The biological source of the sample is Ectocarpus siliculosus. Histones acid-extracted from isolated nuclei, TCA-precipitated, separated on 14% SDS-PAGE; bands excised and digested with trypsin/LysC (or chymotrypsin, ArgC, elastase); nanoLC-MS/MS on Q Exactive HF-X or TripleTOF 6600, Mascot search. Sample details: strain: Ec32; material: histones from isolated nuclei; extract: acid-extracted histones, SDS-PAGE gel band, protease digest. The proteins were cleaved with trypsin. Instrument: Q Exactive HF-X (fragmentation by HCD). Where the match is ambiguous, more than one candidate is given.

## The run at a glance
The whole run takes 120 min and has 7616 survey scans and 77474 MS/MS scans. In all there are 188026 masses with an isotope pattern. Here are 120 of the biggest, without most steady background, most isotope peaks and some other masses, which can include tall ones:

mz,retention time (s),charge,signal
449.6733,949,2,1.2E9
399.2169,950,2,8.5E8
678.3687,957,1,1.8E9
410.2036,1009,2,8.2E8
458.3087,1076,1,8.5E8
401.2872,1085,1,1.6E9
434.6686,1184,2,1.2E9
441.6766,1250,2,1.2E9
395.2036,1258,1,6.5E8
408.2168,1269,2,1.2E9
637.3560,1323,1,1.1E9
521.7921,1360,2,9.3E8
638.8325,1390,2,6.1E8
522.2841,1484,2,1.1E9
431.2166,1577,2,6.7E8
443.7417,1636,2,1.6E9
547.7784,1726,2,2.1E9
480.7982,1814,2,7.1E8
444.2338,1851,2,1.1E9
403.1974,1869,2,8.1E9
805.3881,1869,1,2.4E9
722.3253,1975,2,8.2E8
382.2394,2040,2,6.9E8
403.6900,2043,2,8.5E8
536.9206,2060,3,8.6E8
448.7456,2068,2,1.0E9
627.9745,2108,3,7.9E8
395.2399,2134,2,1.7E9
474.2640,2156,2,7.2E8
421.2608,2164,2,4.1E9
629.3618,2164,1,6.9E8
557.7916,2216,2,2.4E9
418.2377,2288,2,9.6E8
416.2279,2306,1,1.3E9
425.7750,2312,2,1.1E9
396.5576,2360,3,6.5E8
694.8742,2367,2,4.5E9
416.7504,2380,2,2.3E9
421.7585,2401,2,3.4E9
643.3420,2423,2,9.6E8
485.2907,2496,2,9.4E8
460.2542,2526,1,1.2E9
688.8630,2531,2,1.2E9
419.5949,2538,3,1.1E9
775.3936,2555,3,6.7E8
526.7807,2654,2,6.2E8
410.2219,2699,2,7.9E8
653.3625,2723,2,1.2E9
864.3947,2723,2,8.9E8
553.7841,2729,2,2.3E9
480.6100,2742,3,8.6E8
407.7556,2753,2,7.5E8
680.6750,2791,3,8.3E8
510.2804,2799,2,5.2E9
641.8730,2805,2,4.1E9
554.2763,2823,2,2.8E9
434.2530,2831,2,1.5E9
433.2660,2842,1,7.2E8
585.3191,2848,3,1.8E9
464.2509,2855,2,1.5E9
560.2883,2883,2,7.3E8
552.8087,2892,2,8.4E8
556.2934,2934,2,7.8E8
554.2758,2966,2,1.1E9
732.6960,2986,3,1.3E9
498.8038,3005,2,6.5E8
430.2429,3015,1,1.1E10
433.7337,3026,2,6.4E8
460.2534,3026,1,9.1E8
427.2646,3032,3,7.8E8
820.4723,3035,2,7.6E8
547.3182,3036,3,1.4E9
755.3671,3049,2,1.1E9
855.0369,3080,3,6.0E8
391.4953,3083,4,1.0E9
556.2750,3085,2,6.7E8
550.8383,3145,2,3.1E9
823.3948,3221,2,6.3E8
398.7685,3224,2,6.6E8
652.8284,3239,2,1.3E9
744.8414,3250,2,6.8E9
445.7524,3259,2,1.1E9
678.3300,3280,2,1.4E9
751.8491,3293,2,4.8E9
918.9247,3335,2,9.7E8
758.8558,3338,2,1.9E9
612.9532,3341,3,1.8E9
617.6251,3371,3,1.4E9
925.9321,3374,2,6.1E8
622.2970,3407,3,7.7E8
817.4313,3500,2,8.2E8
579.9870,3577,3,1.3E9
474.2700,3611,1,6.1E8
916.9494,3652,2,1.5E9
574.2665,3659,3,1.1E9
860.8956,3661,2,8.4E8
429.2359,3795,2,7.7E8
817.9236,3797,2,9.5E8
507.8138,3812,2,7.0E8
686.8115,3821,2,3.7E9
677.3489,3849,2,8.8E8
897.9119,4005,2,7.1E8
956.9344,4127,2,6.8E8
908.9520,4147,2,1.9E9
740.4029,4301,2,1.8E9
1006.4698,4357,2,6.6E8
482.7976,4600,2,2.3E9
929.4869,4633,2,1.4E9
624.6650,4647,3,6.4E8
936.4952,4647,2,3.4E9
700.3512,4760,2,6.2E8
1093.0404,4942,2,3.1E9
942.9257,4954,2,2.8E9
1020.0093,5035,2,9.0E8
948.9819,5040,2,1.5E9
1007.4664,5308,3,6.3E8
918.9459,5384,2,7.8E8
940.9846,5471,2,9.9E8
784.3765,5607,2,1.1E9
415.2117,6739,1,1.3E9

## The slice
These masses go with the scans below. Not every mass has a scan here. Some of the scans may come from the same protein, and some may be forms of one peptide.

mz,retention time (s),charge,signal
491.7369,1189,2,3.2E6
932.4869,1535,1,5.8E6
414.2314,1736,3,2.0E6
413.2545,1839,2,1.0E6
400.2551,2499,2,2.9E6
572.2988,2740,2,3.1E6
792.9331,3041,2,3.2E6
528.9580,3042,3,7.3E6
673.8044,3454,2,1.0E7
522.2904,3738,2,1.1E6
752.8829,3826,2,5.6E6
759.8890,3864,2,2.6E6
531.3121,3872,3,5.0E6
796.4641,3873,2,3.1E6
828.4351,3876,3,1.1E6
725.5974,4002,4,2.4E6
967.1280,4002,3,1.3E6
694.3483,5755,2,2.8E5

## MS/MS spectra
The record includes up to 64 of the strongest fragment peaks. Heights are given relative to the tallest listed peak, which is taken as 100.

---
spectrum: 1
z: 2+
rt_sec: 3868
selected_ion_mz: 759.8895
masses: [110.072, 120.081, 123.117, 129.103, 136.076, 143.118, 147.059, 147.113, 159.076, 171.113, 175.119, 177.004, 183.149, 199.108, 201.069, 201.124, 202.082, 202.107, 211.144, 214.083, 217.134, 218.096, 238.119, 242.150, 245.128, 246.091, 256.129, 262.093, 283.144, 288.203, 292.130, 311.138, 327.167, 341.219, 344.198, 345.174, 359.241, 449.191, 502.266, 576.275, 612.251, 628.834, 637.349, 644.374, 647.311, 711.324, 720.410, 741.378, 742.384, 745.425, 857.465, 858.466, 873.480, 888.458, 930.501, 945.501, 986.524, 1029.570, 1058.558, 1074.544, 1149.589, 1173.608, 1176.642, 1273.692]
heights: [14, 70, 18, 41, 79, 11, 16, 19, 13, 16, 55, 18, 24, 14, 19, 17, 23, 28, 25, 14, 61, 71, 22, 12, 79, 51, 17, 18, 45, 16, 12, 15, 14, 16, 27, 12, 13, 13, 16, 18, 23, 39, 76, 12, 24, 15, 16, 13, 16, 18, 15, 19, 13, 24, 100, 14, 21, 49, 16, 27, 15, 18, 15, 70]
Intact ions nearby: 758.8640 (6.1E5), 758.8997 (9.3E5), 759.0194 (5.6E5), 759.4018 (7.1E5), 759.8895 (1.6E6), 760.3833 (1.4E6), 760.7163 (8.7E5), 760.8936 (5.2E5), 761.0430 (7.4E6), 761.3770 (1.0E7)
Likeliest peptide: AC[Propionamide]PFVGQTLNELR
Reliability: 0.75
Explained peaks:
mz,ion
120.081,immonium F
175.119,y1+
218.096,a2+
246.091,b2+
288.203,y2+
344.198,int PFV
628.834,y11-NH3++
637.349,y11++
644.374,y5+
745.425,y6+
873.480,y7+
930.501,y8+
1029.570,y9+
1176.642,y10+
1273.692,y11+

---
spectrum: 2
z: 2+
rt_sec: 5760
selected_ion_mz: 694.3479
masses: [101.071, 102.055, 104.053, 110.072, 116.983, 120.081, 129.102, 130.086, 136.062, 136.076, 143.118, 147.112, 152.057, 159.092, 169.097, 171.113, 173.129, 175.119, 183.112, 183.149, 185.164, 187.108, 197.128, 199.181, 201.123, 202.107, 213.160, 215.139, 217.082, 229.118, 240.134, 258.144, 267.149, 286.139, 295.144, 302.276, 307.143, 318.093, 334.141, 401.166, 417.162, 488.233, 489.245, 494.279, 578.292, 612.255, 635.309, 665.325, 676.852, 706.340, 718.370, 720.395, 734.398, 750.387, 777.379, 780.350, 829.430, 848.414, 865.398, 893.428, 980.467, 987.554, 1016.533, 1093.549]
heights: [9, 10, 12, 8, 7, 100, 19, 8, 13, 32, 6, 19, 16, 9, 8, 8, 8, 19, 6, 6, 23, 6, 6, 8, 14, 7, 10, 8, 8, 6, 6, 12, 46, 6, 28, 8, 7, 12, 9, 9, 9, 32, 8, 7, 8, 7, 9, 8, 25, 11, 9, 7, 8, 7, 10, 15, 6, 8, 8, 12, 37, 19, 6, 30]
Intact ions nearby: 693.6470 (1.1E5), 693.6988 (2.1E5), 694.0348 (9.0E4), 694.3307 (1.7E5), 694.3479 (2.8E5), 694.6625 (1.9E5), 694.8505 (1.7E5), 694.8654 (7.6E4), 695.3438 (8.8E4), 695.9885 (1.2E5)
Likeliest peptide: FFLSLDDDIFR
Reliability: 0.99
Explained peaks:
mz,ion
120.081,immonium F
175.119,y1+
267.149,a2+
295.144,b2+
665.325,y5+
780.350,y6+
893.428,y7+
980.467,y8+
1093.549,y9+

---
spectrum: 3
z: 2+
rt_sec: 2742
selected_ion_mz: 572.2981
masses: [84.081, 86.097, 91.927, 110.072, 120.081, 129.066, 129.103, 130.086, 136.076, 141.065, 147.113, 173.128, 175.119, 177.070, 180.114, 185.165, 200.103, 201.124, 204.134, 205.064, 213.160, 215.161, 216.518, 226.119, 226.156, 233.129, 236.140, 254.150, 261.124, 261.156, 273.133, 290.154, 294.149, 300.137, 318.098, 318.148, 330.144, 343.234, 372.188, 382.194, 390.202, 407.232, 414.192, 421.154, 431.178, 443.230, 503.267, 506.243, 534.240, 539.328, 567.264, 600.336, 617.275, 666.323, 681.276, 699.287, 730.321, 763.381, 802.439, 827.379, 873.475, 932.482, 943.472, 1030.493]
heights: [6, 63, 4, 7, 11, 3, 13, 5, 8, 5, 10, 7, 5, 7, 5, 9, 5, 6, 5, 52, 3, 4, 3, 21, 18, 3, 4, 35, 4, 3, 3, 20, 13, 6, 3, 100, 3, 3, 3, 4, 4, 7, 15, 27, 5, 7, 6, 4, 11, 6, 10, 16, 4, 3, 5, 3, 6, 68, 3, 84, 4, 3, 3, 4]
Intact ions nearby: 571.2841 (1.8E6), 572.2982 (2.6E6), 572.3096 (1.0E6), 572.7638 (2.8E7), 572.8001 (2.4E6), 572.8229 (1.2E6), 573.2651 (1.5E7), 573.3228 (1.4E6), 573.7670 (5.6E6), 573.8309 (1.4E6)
Likeliest peptide: LSDDIPIENK
Reliability: 0.99
Explained peaks:
mz,ion
84.081,immonium K-NH3
86.097,immonium L/I
129.103,y1-H2O+
130.086,y1-NH3+
147.113,y1+
173.128,a2+
201.124,b2+
261.156,y2+
372.188,y3-H2O+
390.202,y3+
431.178,b4+
600.336,y5+
943.472,y8+
Probable co-eluting peptide: M[Oxidation]GIPYC[Carbamidomethyl]IM[Oxidation]K (2+), giving b2+ 205.064, y2+ 294.149, b3+ 318.148, y3+ 407.232, y4+ 567.264, y6+ 827.379

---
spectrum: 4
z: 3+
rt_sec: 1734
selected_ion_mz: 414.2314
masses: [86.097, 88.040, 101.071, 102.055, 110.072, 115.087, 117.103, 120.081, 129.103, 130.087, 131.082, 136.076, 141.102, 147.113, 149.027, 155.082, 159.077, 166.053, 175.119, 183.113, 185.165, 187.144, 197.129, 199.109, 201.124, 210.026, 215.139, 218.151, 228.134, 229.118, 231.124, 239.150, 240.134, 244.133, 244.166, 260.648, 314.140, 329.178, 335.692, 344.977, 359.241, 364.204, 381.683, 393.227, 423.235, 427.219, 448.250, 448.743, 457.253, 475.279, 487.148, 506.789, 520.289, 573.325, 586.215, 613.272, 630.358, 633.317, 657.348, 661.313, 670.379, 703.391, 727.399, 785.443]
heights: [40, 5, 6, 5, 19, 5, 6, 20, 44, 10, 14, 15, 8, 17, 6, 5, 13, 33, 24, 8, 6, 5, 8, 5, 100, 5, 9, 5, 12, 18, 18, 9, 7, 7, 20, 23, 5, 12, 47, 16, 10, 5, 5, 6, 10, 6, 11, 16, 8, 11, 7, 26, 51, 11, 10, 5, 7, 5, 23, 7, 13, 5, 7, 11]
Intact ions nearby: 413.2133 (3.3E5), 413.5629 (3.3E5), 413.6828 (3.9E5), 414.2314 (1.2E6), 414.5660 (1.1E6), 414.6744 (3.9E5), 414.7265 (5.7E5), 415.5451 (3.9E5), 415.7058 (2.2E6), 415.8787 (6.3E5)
Likeliest peptide: DLVQKHPTFR
Reliability: 0.99
Explained peaks:
mz,ion
86.097,immonium L/I
88.040,a1+
101.071,immonium Q
110.072,immonium H
120.081,immonium F
175.119,y1+
199.109,int PT
201.124,a2+
228.134,int VQ
229.118,b2+
260.648,y4++
329.178,y5++
393.227,y6++
423.235,y3+
448.250,y7-H2O++
448.743,y7-NH3++
457.253,y7++
506.789,y8++
520.289,y4+
657.348,y5+
703.391,b6-H2O+
785.443,y6+

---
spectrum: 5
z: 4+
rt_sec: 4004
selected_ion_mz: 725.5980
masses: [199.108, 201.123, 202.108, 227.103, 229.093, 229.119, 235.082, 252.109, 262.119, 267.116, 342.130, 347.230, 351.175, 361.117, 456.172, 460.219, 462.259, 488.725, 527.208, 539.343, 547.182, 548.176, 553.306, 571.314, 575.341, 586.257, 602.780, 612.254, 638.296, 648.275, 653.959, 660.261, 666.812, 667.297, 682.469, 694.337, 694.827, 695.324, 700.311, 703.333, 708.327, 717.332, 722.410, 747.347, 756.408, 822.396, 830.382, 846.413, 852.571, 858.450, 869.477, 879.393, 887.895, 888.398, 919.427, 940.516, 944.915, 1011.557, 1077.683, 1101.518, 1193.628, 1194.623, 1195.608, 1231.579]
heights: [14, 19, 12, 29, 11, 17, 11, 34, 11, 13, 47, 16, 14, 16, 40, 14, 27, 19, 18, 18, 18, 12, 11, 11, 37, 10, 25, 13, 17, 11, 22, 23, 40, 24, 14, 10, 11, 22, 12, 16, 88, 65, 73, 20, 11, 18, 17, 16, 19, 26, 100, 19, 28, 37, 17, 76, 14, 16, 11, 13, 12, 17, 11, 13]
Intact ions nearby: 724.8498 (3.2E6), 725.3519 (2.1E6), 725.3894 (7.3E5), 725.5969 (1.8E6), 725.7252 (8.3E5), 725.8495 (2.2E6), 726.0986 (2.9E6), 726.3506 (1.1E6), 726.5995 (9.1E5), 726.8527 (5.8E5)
Likeliest peptide: NHVM[Oxidation]NLGHGIDAGTPEDNAAFFIDTVK
Reliability: 0.99
Explained peaks:
mz,ion
199.108,int TP
201.123,int TV
227.103,int PE
229.119,int ID
235.082,b2-NH3+
252.109,b2+
342.130,int PED
347.230,y3+
351.175,b3+
456.172,int PEDN
460.219,b8++
462.259,y4+
488.725,b9++
527.208,int PEDNA
575.341,y5+
602.780,b11++
612.254,b5+
638.296,b12++
653.959,b19+++
666.812,b13++
717.332,b14++
722.410,y6+
830.382,b16++
869.477,y7+
887.895,b17++
888.398,b17++ iso1
919.427,b8+
940.516,y8+
944.915,b18++
1011.557,y9+

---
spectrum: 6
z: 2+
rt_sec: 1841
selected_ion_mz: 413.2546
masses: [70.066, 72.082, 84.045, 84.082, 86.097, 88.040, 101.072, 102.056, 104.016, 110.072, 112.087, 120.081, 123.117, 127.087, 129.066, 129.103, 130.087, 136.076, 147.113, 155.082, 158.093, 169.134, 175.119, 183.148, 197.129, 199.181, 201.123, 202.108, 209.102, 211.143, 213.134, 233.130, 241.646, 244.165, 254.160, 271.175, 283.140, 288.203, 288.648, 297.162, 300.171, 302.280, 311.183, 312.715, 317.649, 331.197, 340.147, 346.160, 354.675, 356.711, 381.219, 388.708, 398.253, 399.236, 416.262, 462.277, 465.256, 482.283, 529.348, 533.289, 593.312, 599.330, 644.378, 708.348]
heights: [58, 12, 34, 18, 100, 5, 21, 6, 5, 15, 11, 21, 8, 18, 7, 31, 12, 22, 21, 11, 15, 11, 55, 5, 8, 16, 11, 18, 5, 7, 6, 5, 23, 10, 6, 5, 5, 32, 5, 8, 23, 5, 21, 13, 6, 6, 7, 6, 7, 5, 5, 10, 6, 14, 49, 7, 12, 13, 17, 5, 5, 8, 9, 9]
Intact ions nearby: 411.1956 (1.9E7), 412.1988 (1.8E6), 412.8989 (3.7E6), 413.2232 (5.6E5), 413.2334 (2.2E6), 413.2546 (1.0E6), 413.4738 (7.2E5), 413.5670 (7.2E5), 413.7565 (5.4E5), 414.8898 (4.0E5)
Likeliest peptide: LLHAMLK
Reliability: 0.95
Explained peaks:
mz,ion
84.082,immonium K-NH3
86.097,immonium L/I
110.072,immonium H
129.103,y1-H2O+
130.087,y1-NH3+
147.113,y1+
199.181,a2+
300.171,y5++
331.197,b6-H2O++
340.147,int HAM
356.711,y6++
462.277,y4+
599.330,y5+
Probable co-eluting peptide: GPRPGQDLQLR (3+), giving b2+ 155.082, y1+ 175.119, y2+ 288.203, b3+ 311.183, y3+ 416.262, b5+ 465.256, y4+ 529.348, b6+ 593.312, y5+ 644.378

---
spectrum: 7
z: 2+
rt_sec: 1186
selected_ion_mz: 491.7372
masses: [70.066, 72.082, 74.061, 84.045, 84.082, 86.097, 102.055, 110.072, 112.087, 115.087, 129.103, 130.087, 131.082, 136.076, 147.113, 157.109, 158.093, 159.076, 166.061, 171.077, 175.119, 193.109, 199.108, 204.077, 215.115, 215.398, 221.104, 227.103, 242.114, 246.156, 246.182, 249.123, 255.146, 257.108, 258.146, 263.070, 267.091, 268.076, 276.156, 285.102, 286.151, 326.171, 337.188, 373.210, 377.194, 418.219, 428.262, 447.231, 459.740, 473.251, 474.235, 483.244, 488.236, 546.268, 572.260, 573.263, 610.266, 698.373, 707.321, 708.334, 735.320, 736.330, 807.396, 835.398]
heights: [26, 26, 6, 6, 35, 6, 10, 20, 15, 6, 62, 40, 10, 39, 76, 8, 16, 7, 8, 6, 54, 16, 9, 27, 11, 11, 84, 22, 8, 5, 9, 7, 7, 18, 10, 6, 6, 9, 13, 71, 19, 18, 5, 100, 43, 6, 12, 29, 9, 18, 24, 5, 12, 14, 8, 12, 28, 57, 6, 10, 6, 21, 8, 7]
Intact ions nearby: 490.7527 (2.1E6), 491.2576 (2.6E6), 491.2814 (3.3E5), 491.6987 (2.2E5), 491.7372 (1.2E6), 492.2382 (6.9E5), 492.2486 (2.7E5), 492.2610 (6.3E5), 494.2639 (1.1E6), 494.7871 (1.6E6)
Likeliest peptide: M[Oxidation]HPIDPEK
Reliability: 0.99
Explained peaks:
mz,ion
70.066,immonium P
84.045,immonium E-H2O
84.082,immonium K-NH3
86.097,immonium L/I
102.055,immonium E
110.072,immonium H
129.103,y1-H2O+
130.087,y1-NH3+
147.113,y1+
221.104,b2-CH4SO+
257.108,a2+
258.146,y2-H2O+
267.091,b2-H2O+
276.156,y2+
285.102,b2+
326.171,int PID
373.210,y3+
418.219,y7++
459.740,prec-CH4SO++
488.236,y4+
546.268,b5-CH4SO+
610.266,b5+
698.373,y6+
707.321,b6+

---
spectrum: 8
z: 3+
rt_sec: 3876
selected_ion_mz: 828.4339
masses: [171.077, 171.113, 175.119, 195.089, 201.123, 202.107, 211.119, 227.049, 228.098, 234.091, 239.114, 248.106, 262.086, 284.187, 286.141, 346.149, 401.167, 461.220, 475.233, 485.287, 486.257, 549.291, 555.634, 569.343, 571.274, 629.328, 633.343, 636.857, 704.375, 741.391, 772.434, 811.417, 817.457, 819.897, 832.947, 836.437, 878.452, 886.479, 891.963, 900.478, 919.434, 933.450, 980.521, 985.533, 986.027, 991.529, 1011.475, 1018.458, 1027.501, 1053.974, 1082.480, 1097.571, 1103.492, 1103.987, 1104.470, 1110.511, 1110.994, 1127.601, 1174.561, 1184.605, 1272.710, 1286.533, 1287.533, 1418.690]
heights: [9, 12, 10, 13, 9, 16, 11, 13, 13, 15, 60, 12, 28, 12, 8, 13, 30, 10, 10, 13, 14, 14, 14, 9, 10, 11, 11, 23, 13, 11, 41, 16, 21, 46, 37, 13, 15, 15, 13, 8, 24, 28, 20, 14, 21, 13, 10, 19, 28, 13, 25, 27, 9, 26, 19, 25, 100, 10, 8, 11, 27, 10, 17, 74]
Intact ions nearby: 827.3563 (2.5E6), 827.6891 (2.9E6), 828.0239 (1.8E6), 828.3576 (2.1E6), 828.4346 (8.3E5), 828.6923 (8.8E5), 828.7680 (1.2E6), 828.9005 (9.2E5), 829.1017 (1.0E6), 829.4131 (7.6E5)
Likeliest peptide: IGDDIGIQGNLDPAILHGDHATIK
Reliability: 0.99
Explained peaks:
mz,ion
171.113,b2+
286.141,b3+
401.167,b4+
569.343,y5+
571.274,b6+
636.857,y12++
741.391,y7+
836.437,y16++
878.452,y8+
891.963,b18-NH3++
900.478,b18++
985.533,y19++
986.027,y19++ iso1
991.529,y9+
1272.710,y12+

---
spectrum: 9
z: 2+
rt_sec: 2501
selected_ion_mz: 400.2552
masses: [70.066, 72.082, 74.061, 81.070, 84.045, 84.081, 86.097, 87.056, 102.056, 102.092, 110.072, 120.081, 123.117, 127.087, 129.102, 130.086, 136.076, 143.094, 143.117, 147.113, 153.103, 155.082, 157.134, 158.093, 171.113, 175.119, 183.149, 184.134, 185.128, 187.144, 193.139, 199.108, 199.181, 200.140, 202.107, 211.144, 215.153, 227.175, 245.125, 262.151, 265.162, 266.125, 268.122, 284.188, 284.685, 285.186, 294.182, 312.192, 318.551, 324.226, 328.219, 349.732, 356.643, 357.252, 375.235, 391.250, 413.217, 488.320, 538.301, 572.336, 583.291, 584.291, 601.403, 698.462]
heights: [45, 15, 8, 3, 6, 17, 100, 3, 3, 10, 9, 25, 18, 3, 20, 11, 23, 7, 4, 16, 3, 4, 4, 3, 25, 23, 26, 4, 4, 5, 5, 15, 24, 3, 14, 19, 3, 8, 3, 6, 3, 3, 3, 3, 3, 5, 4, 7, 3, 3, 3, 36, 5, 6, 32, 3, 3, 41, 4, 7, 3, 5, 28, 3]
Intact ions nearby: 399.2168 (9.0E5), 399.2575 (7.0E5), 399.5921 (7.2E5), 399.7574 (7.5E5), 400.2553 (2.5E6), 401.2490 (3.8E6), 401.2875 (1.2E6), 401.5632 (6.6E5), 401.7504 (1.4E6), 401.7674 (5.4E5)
Likeliest peptide: TPLIISR
Reliability: 0.98
Explained peaks:
mz,ion
70.066,immonium P
74.061,a1+
86.097,immonium L/I
158.093,y1-NH3+
171.113,a2+
175.119,y1+
183.149,int PL-CO
199.108,b2+
199.181,int LI-CO
211.144,int PL
227.175,int LI
245.125,y2-NH3+
262.151,y2+
294.182,b3-H2O+
312.192,b3+
324.226,int PLI
349.732,y6++
375.235,y3+
391.250,prec-H2O++
488.320,y4+
601.403,y5+
698.462,y6+

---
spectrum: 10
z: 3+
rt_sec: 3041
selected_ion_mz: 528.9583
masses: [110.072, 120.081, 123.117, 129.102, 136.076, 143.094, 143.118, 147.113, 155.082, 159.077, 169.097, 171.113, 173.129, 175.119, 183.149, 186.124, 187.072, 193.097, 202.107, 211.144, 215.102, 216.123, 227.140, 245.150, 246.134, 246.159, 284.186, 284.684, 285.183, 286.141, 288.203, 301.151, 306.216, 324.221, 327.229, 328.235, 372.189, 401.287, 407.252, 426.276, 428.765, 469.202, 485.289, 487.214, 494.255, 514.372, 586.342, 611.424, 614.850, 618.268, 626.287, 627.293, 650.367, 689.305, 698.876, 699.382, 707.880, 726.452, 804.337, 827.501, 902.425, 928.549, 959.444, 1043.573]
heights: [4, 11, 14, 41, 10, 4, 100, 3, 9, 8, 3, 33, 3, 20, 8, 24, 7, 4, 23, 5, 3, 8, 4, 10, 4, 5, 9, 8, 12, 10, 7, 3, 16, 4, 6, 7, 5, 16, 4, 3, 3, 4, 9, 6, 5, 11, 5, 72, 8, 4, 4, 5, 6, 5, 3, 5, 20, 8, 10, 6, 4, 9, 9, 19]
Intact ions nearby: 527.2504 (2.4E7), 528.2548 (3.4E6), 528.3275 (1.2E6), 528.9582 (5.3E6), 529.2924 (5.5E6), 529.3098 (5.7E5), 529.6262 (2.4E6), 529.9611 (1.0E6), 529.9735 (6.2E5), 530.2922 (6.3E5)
Likeliest peptide: AVDAGKDTTDPLLLR
Reliability: 0.99
Explained peaks:
mz,ion
143.118,a2+
159.077,int DA-CO
171.113,b2+
175.119,y1+
183.149,int PL-CO
186.124,int GK
187.072,int DA
211.144,int PL
215.102,int VD
286.141,b3+
288.203,y2+
301.151,int GKD
306.216,y5++
372.189,int DAGK
401.287,y3+
514.372,y4+
586.342,y10++
611.424,y5+
614.850,y11++
650.367,y12++
698.876,y13-H2O++
699.382,y13-H2O++ iso1
707.880,y13++
726.452,y6+
827.501,y7+
928.549,y8+
1043.573,y9+

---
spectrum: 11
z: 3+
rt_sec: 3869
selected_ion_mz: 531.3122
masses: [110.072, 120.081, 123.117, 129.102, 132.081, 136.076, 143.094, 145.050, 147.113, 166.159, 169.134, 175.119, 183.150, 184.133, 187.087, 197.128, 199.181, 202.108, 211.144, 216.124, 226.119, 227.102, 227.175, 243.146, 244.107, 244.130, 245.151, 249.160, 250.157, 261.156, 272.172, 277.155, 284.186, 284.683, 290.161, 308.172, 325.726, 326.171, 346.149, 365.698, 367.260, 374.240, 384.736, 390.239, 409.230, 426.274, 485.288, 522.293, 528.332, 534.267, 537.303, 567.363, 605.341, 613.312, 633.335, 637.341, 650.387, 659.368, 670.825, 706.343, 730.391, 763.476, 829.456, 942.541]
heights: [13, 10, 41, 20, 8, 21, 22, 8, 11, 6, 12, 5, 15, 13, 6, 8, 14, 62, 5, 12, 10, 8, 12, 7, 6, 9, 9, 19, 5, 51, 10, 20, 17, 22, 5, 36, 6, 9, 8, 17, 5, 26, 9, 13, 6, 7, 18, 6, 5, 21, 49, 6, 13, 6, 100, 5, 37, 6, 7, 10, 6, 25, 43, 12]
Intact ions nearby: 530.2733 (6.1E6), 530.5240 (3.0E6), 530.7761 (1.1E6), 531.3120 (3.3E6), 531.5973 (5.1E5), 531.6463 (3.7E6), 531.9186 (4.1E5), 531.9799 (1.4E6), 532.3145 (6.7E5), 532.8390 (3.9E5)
Likeliest peptide: AVHPEVPVIIYINK
Reliability: 0.99
Explained peaks:
mz,ion
110.072,immonium H
129.102,y1-H2O+
136.076,immonium Y
147.113,y1+
169.134,int VP-CO
197.128,int VP
199.181,int II-CO
227.102,int PE
227.175,int II
243.146,y2-H2O+
244.130,y2-NH3+
249.160,int IY-CO
261.156,y2+
277.155,int IY
290.161,b3-H2O+
308.172,b3+
326.171,int PEV
365.698,b7++
374.240,y3+
390.239,int IIY
522.293,int PEVPV
534.267,b5+
537.303,y4+
605.341,a6+
633.335,b6+
650.387,y5+
730.391,b7+
763.476,y6+
829.456,b8+
942.541,b9+

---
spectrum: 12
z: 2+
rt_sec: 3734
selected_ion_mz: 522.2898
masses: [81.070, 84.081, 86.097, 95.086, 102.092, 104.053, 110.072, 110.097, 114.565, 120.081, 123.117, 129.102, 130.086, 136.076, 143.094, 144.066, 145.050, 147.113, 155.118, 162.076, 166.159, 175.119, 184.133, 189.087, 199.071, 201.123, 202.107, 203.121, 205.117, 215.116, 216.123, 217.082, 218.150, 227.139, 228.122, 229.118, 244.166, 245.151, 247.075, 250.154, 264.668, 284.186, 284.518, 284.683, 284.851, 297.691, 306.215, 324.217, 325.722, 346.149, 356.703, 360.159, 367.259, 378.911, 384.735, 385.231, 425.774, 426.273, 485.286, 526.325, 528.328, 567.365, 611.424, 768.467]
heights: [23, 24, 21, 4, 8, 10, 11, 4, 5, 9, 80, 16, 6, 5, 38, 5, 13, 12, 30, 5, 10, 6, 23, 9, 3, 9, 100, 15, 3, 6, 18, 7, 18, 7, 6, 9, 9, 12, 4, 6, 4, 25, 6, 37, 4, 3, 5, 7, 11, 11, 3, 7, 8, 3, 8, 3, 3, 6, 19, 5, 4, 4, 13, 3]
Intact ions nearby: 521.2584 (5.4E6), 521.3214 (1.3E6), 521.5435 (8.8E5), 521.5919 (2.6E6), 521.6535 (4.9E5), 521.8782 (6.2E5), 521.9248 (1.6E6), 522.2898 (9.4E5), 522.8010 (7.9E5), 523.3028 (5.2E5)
Likeliest peptide: unidentified

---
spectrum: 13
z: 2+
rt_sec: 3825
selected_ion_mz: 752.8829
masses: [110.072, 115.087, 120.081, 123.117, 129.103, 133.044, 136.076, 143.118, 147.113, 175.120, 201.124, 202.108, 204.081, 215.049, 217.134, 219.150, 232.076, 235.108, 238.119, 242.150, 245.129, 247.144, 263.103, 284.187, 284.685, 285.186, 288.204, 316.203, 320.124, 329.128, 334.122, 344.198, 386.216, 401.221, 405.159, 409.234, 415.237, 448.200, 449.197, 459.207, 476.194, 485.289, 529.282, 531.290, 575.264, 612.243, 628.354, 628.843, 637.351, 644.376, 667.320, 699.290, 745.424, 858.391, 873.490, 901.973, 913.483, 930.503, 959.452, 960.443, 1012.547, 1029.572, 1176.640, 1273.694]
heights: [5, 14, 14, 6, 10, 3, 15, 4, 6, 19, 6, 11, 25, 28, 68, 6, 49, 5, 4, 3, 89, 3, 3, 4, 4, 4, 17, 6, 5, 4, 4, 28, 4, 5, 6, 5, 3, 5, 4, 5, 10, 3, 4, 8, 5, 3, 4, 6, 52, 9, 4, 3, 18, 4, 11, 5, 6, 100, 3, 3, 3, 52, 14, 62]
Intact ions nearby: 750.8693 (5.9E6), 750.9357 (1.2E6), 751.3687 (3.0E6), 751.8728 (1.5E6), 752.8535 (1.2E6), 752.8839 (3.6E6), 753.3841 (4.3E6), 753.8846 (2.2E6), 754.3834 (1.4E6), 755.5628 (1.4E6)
Likeliest peptide: AC[Carbamidomethyl]PFVGQTLNELR
Reliability: 0.99
Explained peaks:
mz,ion
120.081,immonium F
133.044,immonium C(cam)
175.120,y1+
204.081,a2+
217.134,int PF-CO
219.150,int FV-CO
232.076,b2+
245.129,int PF
247.144,int FV
288.204,y2+
329.128,b3+
344.198,int PFV
401.221,int PFVG
405.159,int C[Carbamidomethyl]PF
448.200,a4+
476.194,b4+
529.282,int PFVGQ
531.290,y4+
575.264,b5+
628.843,y11-NH3++
637.351,y11++
644.376,y5+
745.424,y6+
873.490,y7+
913.483,y8-NH3+
930.503,y8+
1012.547,y9-NH3+
1029.572,y9+
1176.640,y10+
1273.694,y11+

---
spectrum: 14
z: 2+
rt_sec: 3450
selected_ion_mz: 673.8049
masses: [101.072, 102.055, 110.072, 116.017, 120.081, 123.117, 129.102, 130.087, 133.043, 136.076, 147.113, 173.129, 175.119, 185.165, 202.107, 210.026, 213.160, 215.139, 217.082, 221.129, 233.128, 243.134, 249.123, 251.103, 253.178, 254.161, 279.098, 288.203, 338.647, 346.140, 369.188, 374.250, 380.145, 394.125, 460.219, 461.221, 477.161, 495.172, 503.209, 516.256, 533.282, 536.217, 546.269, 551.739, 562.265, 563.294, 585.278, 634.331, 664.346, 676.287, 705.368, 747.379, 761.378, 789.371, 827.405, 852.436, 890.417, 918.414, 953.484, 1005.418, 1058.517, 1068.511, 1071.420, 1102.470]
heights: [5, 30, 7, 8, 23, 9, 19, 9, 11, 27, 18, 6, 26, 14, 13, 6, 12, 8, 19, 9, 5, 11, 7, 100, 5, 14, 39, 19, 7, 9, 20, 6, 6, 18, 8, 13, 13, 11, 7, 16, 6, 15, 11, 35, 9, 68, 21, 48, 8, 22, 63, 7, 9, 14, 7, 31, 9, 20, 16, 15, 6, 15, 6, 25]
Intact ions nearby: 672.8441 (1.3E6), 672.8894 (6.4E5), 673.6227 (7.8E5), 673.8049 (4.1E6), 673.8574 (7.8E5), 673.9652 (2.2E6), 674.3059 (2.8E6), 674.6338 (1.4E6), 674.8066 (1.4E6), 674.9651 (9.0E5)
Likeliest peptide: DYDTFAAPYQR
Reliability: 0.99
Explained peaks:
mz,ion
101.072,immonium Q
120.081,immonium F
136.076,immonium Y
175.119,y1+
217.082,int DT
221.129,int TF-CO
249.123,int TF
251.103,a2+
279.098,b2+
380.145,int YDT
394.125,b3+
460.219,int APYQ
477.161,b4-H2O+
495.172,b4+
546.269,y4-NH3+
563.294,y4+
634.331,y5+
705.368,y6+
852.436,y7+
953.484,y8+
1068.511,y9+

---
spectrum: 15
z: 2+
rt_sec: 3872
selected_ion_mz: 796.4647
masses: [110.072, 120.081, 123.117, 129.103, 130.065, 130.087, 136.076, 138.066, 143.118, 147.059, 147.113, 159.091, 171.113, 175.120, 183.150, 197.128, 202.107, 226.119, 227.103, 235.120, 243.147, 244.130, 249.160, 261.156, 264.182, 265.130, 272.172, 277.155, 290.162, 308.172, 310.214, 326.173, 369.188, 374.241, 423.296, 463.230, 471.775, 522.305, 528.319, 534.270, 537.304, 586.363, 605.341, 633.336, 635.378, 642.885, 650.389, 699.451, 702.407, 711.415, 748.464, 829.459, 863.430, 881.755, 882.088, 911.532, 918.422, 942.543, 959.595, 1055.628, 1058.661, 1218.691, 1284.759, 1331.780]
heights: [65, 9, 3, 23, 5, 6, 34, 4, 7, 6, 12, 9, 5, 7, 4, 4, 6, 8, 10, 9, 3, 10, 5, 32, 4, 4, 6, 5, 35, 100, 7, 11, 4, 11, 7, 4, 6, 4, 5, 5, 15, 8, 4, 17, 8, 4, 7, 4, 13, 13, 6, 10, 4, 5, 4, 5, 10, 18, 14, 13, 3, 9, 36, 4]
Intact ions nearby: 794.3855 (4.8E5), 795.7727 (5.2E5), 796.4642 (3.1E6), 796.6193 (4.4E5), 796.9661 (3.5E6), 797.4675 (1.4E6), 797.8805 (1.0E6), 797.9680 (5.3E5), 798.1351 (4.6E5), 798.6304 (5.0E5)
Same neutral mass as scan 11, at another charge and at about the same time. Shared peaks include scan 11's b6+, b8+, b9+, y1+, y2+, y3+, y4+ and y5+.
Likeliest peptide: AVHPEVPVIIYINK
Reliability: 0.99
Explained peaks:
mz,ion
110.072,immonium H
129.103,y1-H2O+
130.087,y1-NH3+
136.076,immonium Y
143.118,a2+
147.113,y1+
171.113,b2+
197.128,int VP
227.103,int PE
235.120,int HP
243.147,y2-H2O+
244.130,y2-NH3+
249.160,int IY-CO
261.156,y2+
277.155,int IY
290.162,b3-H2O+
308.172,b3+
310.214,int PVI
326.173,int PEV
374.241,y3+
423.296,int PVII
463.230,int VHPE
471.775,b9++
528.319,b10++
534.270,b5+
537.304,y4+
586.363,int PVIIY
605.341,a6+
633.336,b6+
635.378,int PEVPVI
642.885,y11++
650.389,y5+
702.407,y12-H2O++
711.415,y12++
829.459,b8+
942.543,b9+
959.595,y8+
1055.628,b10+
1058.661,y9+
1218.691,b11+
1284.759,y11+
1331.780,b12+

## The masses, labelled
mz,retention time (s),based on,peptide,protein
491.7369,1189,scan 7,M[Oxidation]HPIDPEK,UROD2
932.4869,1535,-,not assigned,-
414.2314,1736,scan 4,DLVQKHPTFR,UROD2
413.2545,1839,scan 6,LLHAMLK,UROD2
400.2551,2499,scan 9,TPLIISR,SecA
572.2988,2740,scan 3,LSDDIPIENK,SecA
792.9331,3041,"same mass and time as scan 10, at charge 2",AVDAGKDTTDPLLLR,UROD2
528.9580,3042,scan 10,AVDAGKDTTDPLLLR,UROD2
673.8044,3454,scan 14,DYDTFAAPYQR,UROD2
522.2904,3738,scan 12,not assigned,-
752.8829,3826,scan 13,AC[Carbamidomethyl]PFVGQTLNELR,UROD2
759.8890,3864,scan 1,AC[Propionamide]PFVGQTLNELR (uncertain),"UROD2, if the peptide is right"
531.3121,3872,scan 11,AVHPEVPVIIYINK,UROD2
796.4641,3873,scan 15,AVHPEVPVIIYINK,UROD2
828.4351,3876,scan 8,IGDDIGIQGNLDPAILHGDHATIK,UROD2
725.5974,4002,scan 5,NHVM[Oxidation]NLGHGIDAGTPEDNAAFFIDTVK,UROD2
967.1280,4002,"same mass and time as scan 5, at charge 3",NHVM[Oxidation]NLGHGIDAGTPEDNAAFFIDTVK,UROD2
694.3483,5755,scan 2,FFLSLDDDIFR,SecA

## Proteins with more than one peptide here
- Scans 2, 3 and 9: 3 peptides of Protein translocase subunit SecA (SecA, D8LR85). These scans cover residues 254-260, 674-684 and 700-709 of its 936 residues.
- Scans 4, 5, 6, 7, 8, 10, 11, 13, 14 and 15: 9 peptides of Uroporphyrinogen decarboxylase (UROD2, D8LH56). These scans cover residues 73-87, 114-123, 187-207, 252-258, 293-303, 311-324, 355-378 and 392-418 of its 422 residues. Scan 1 may belong here too.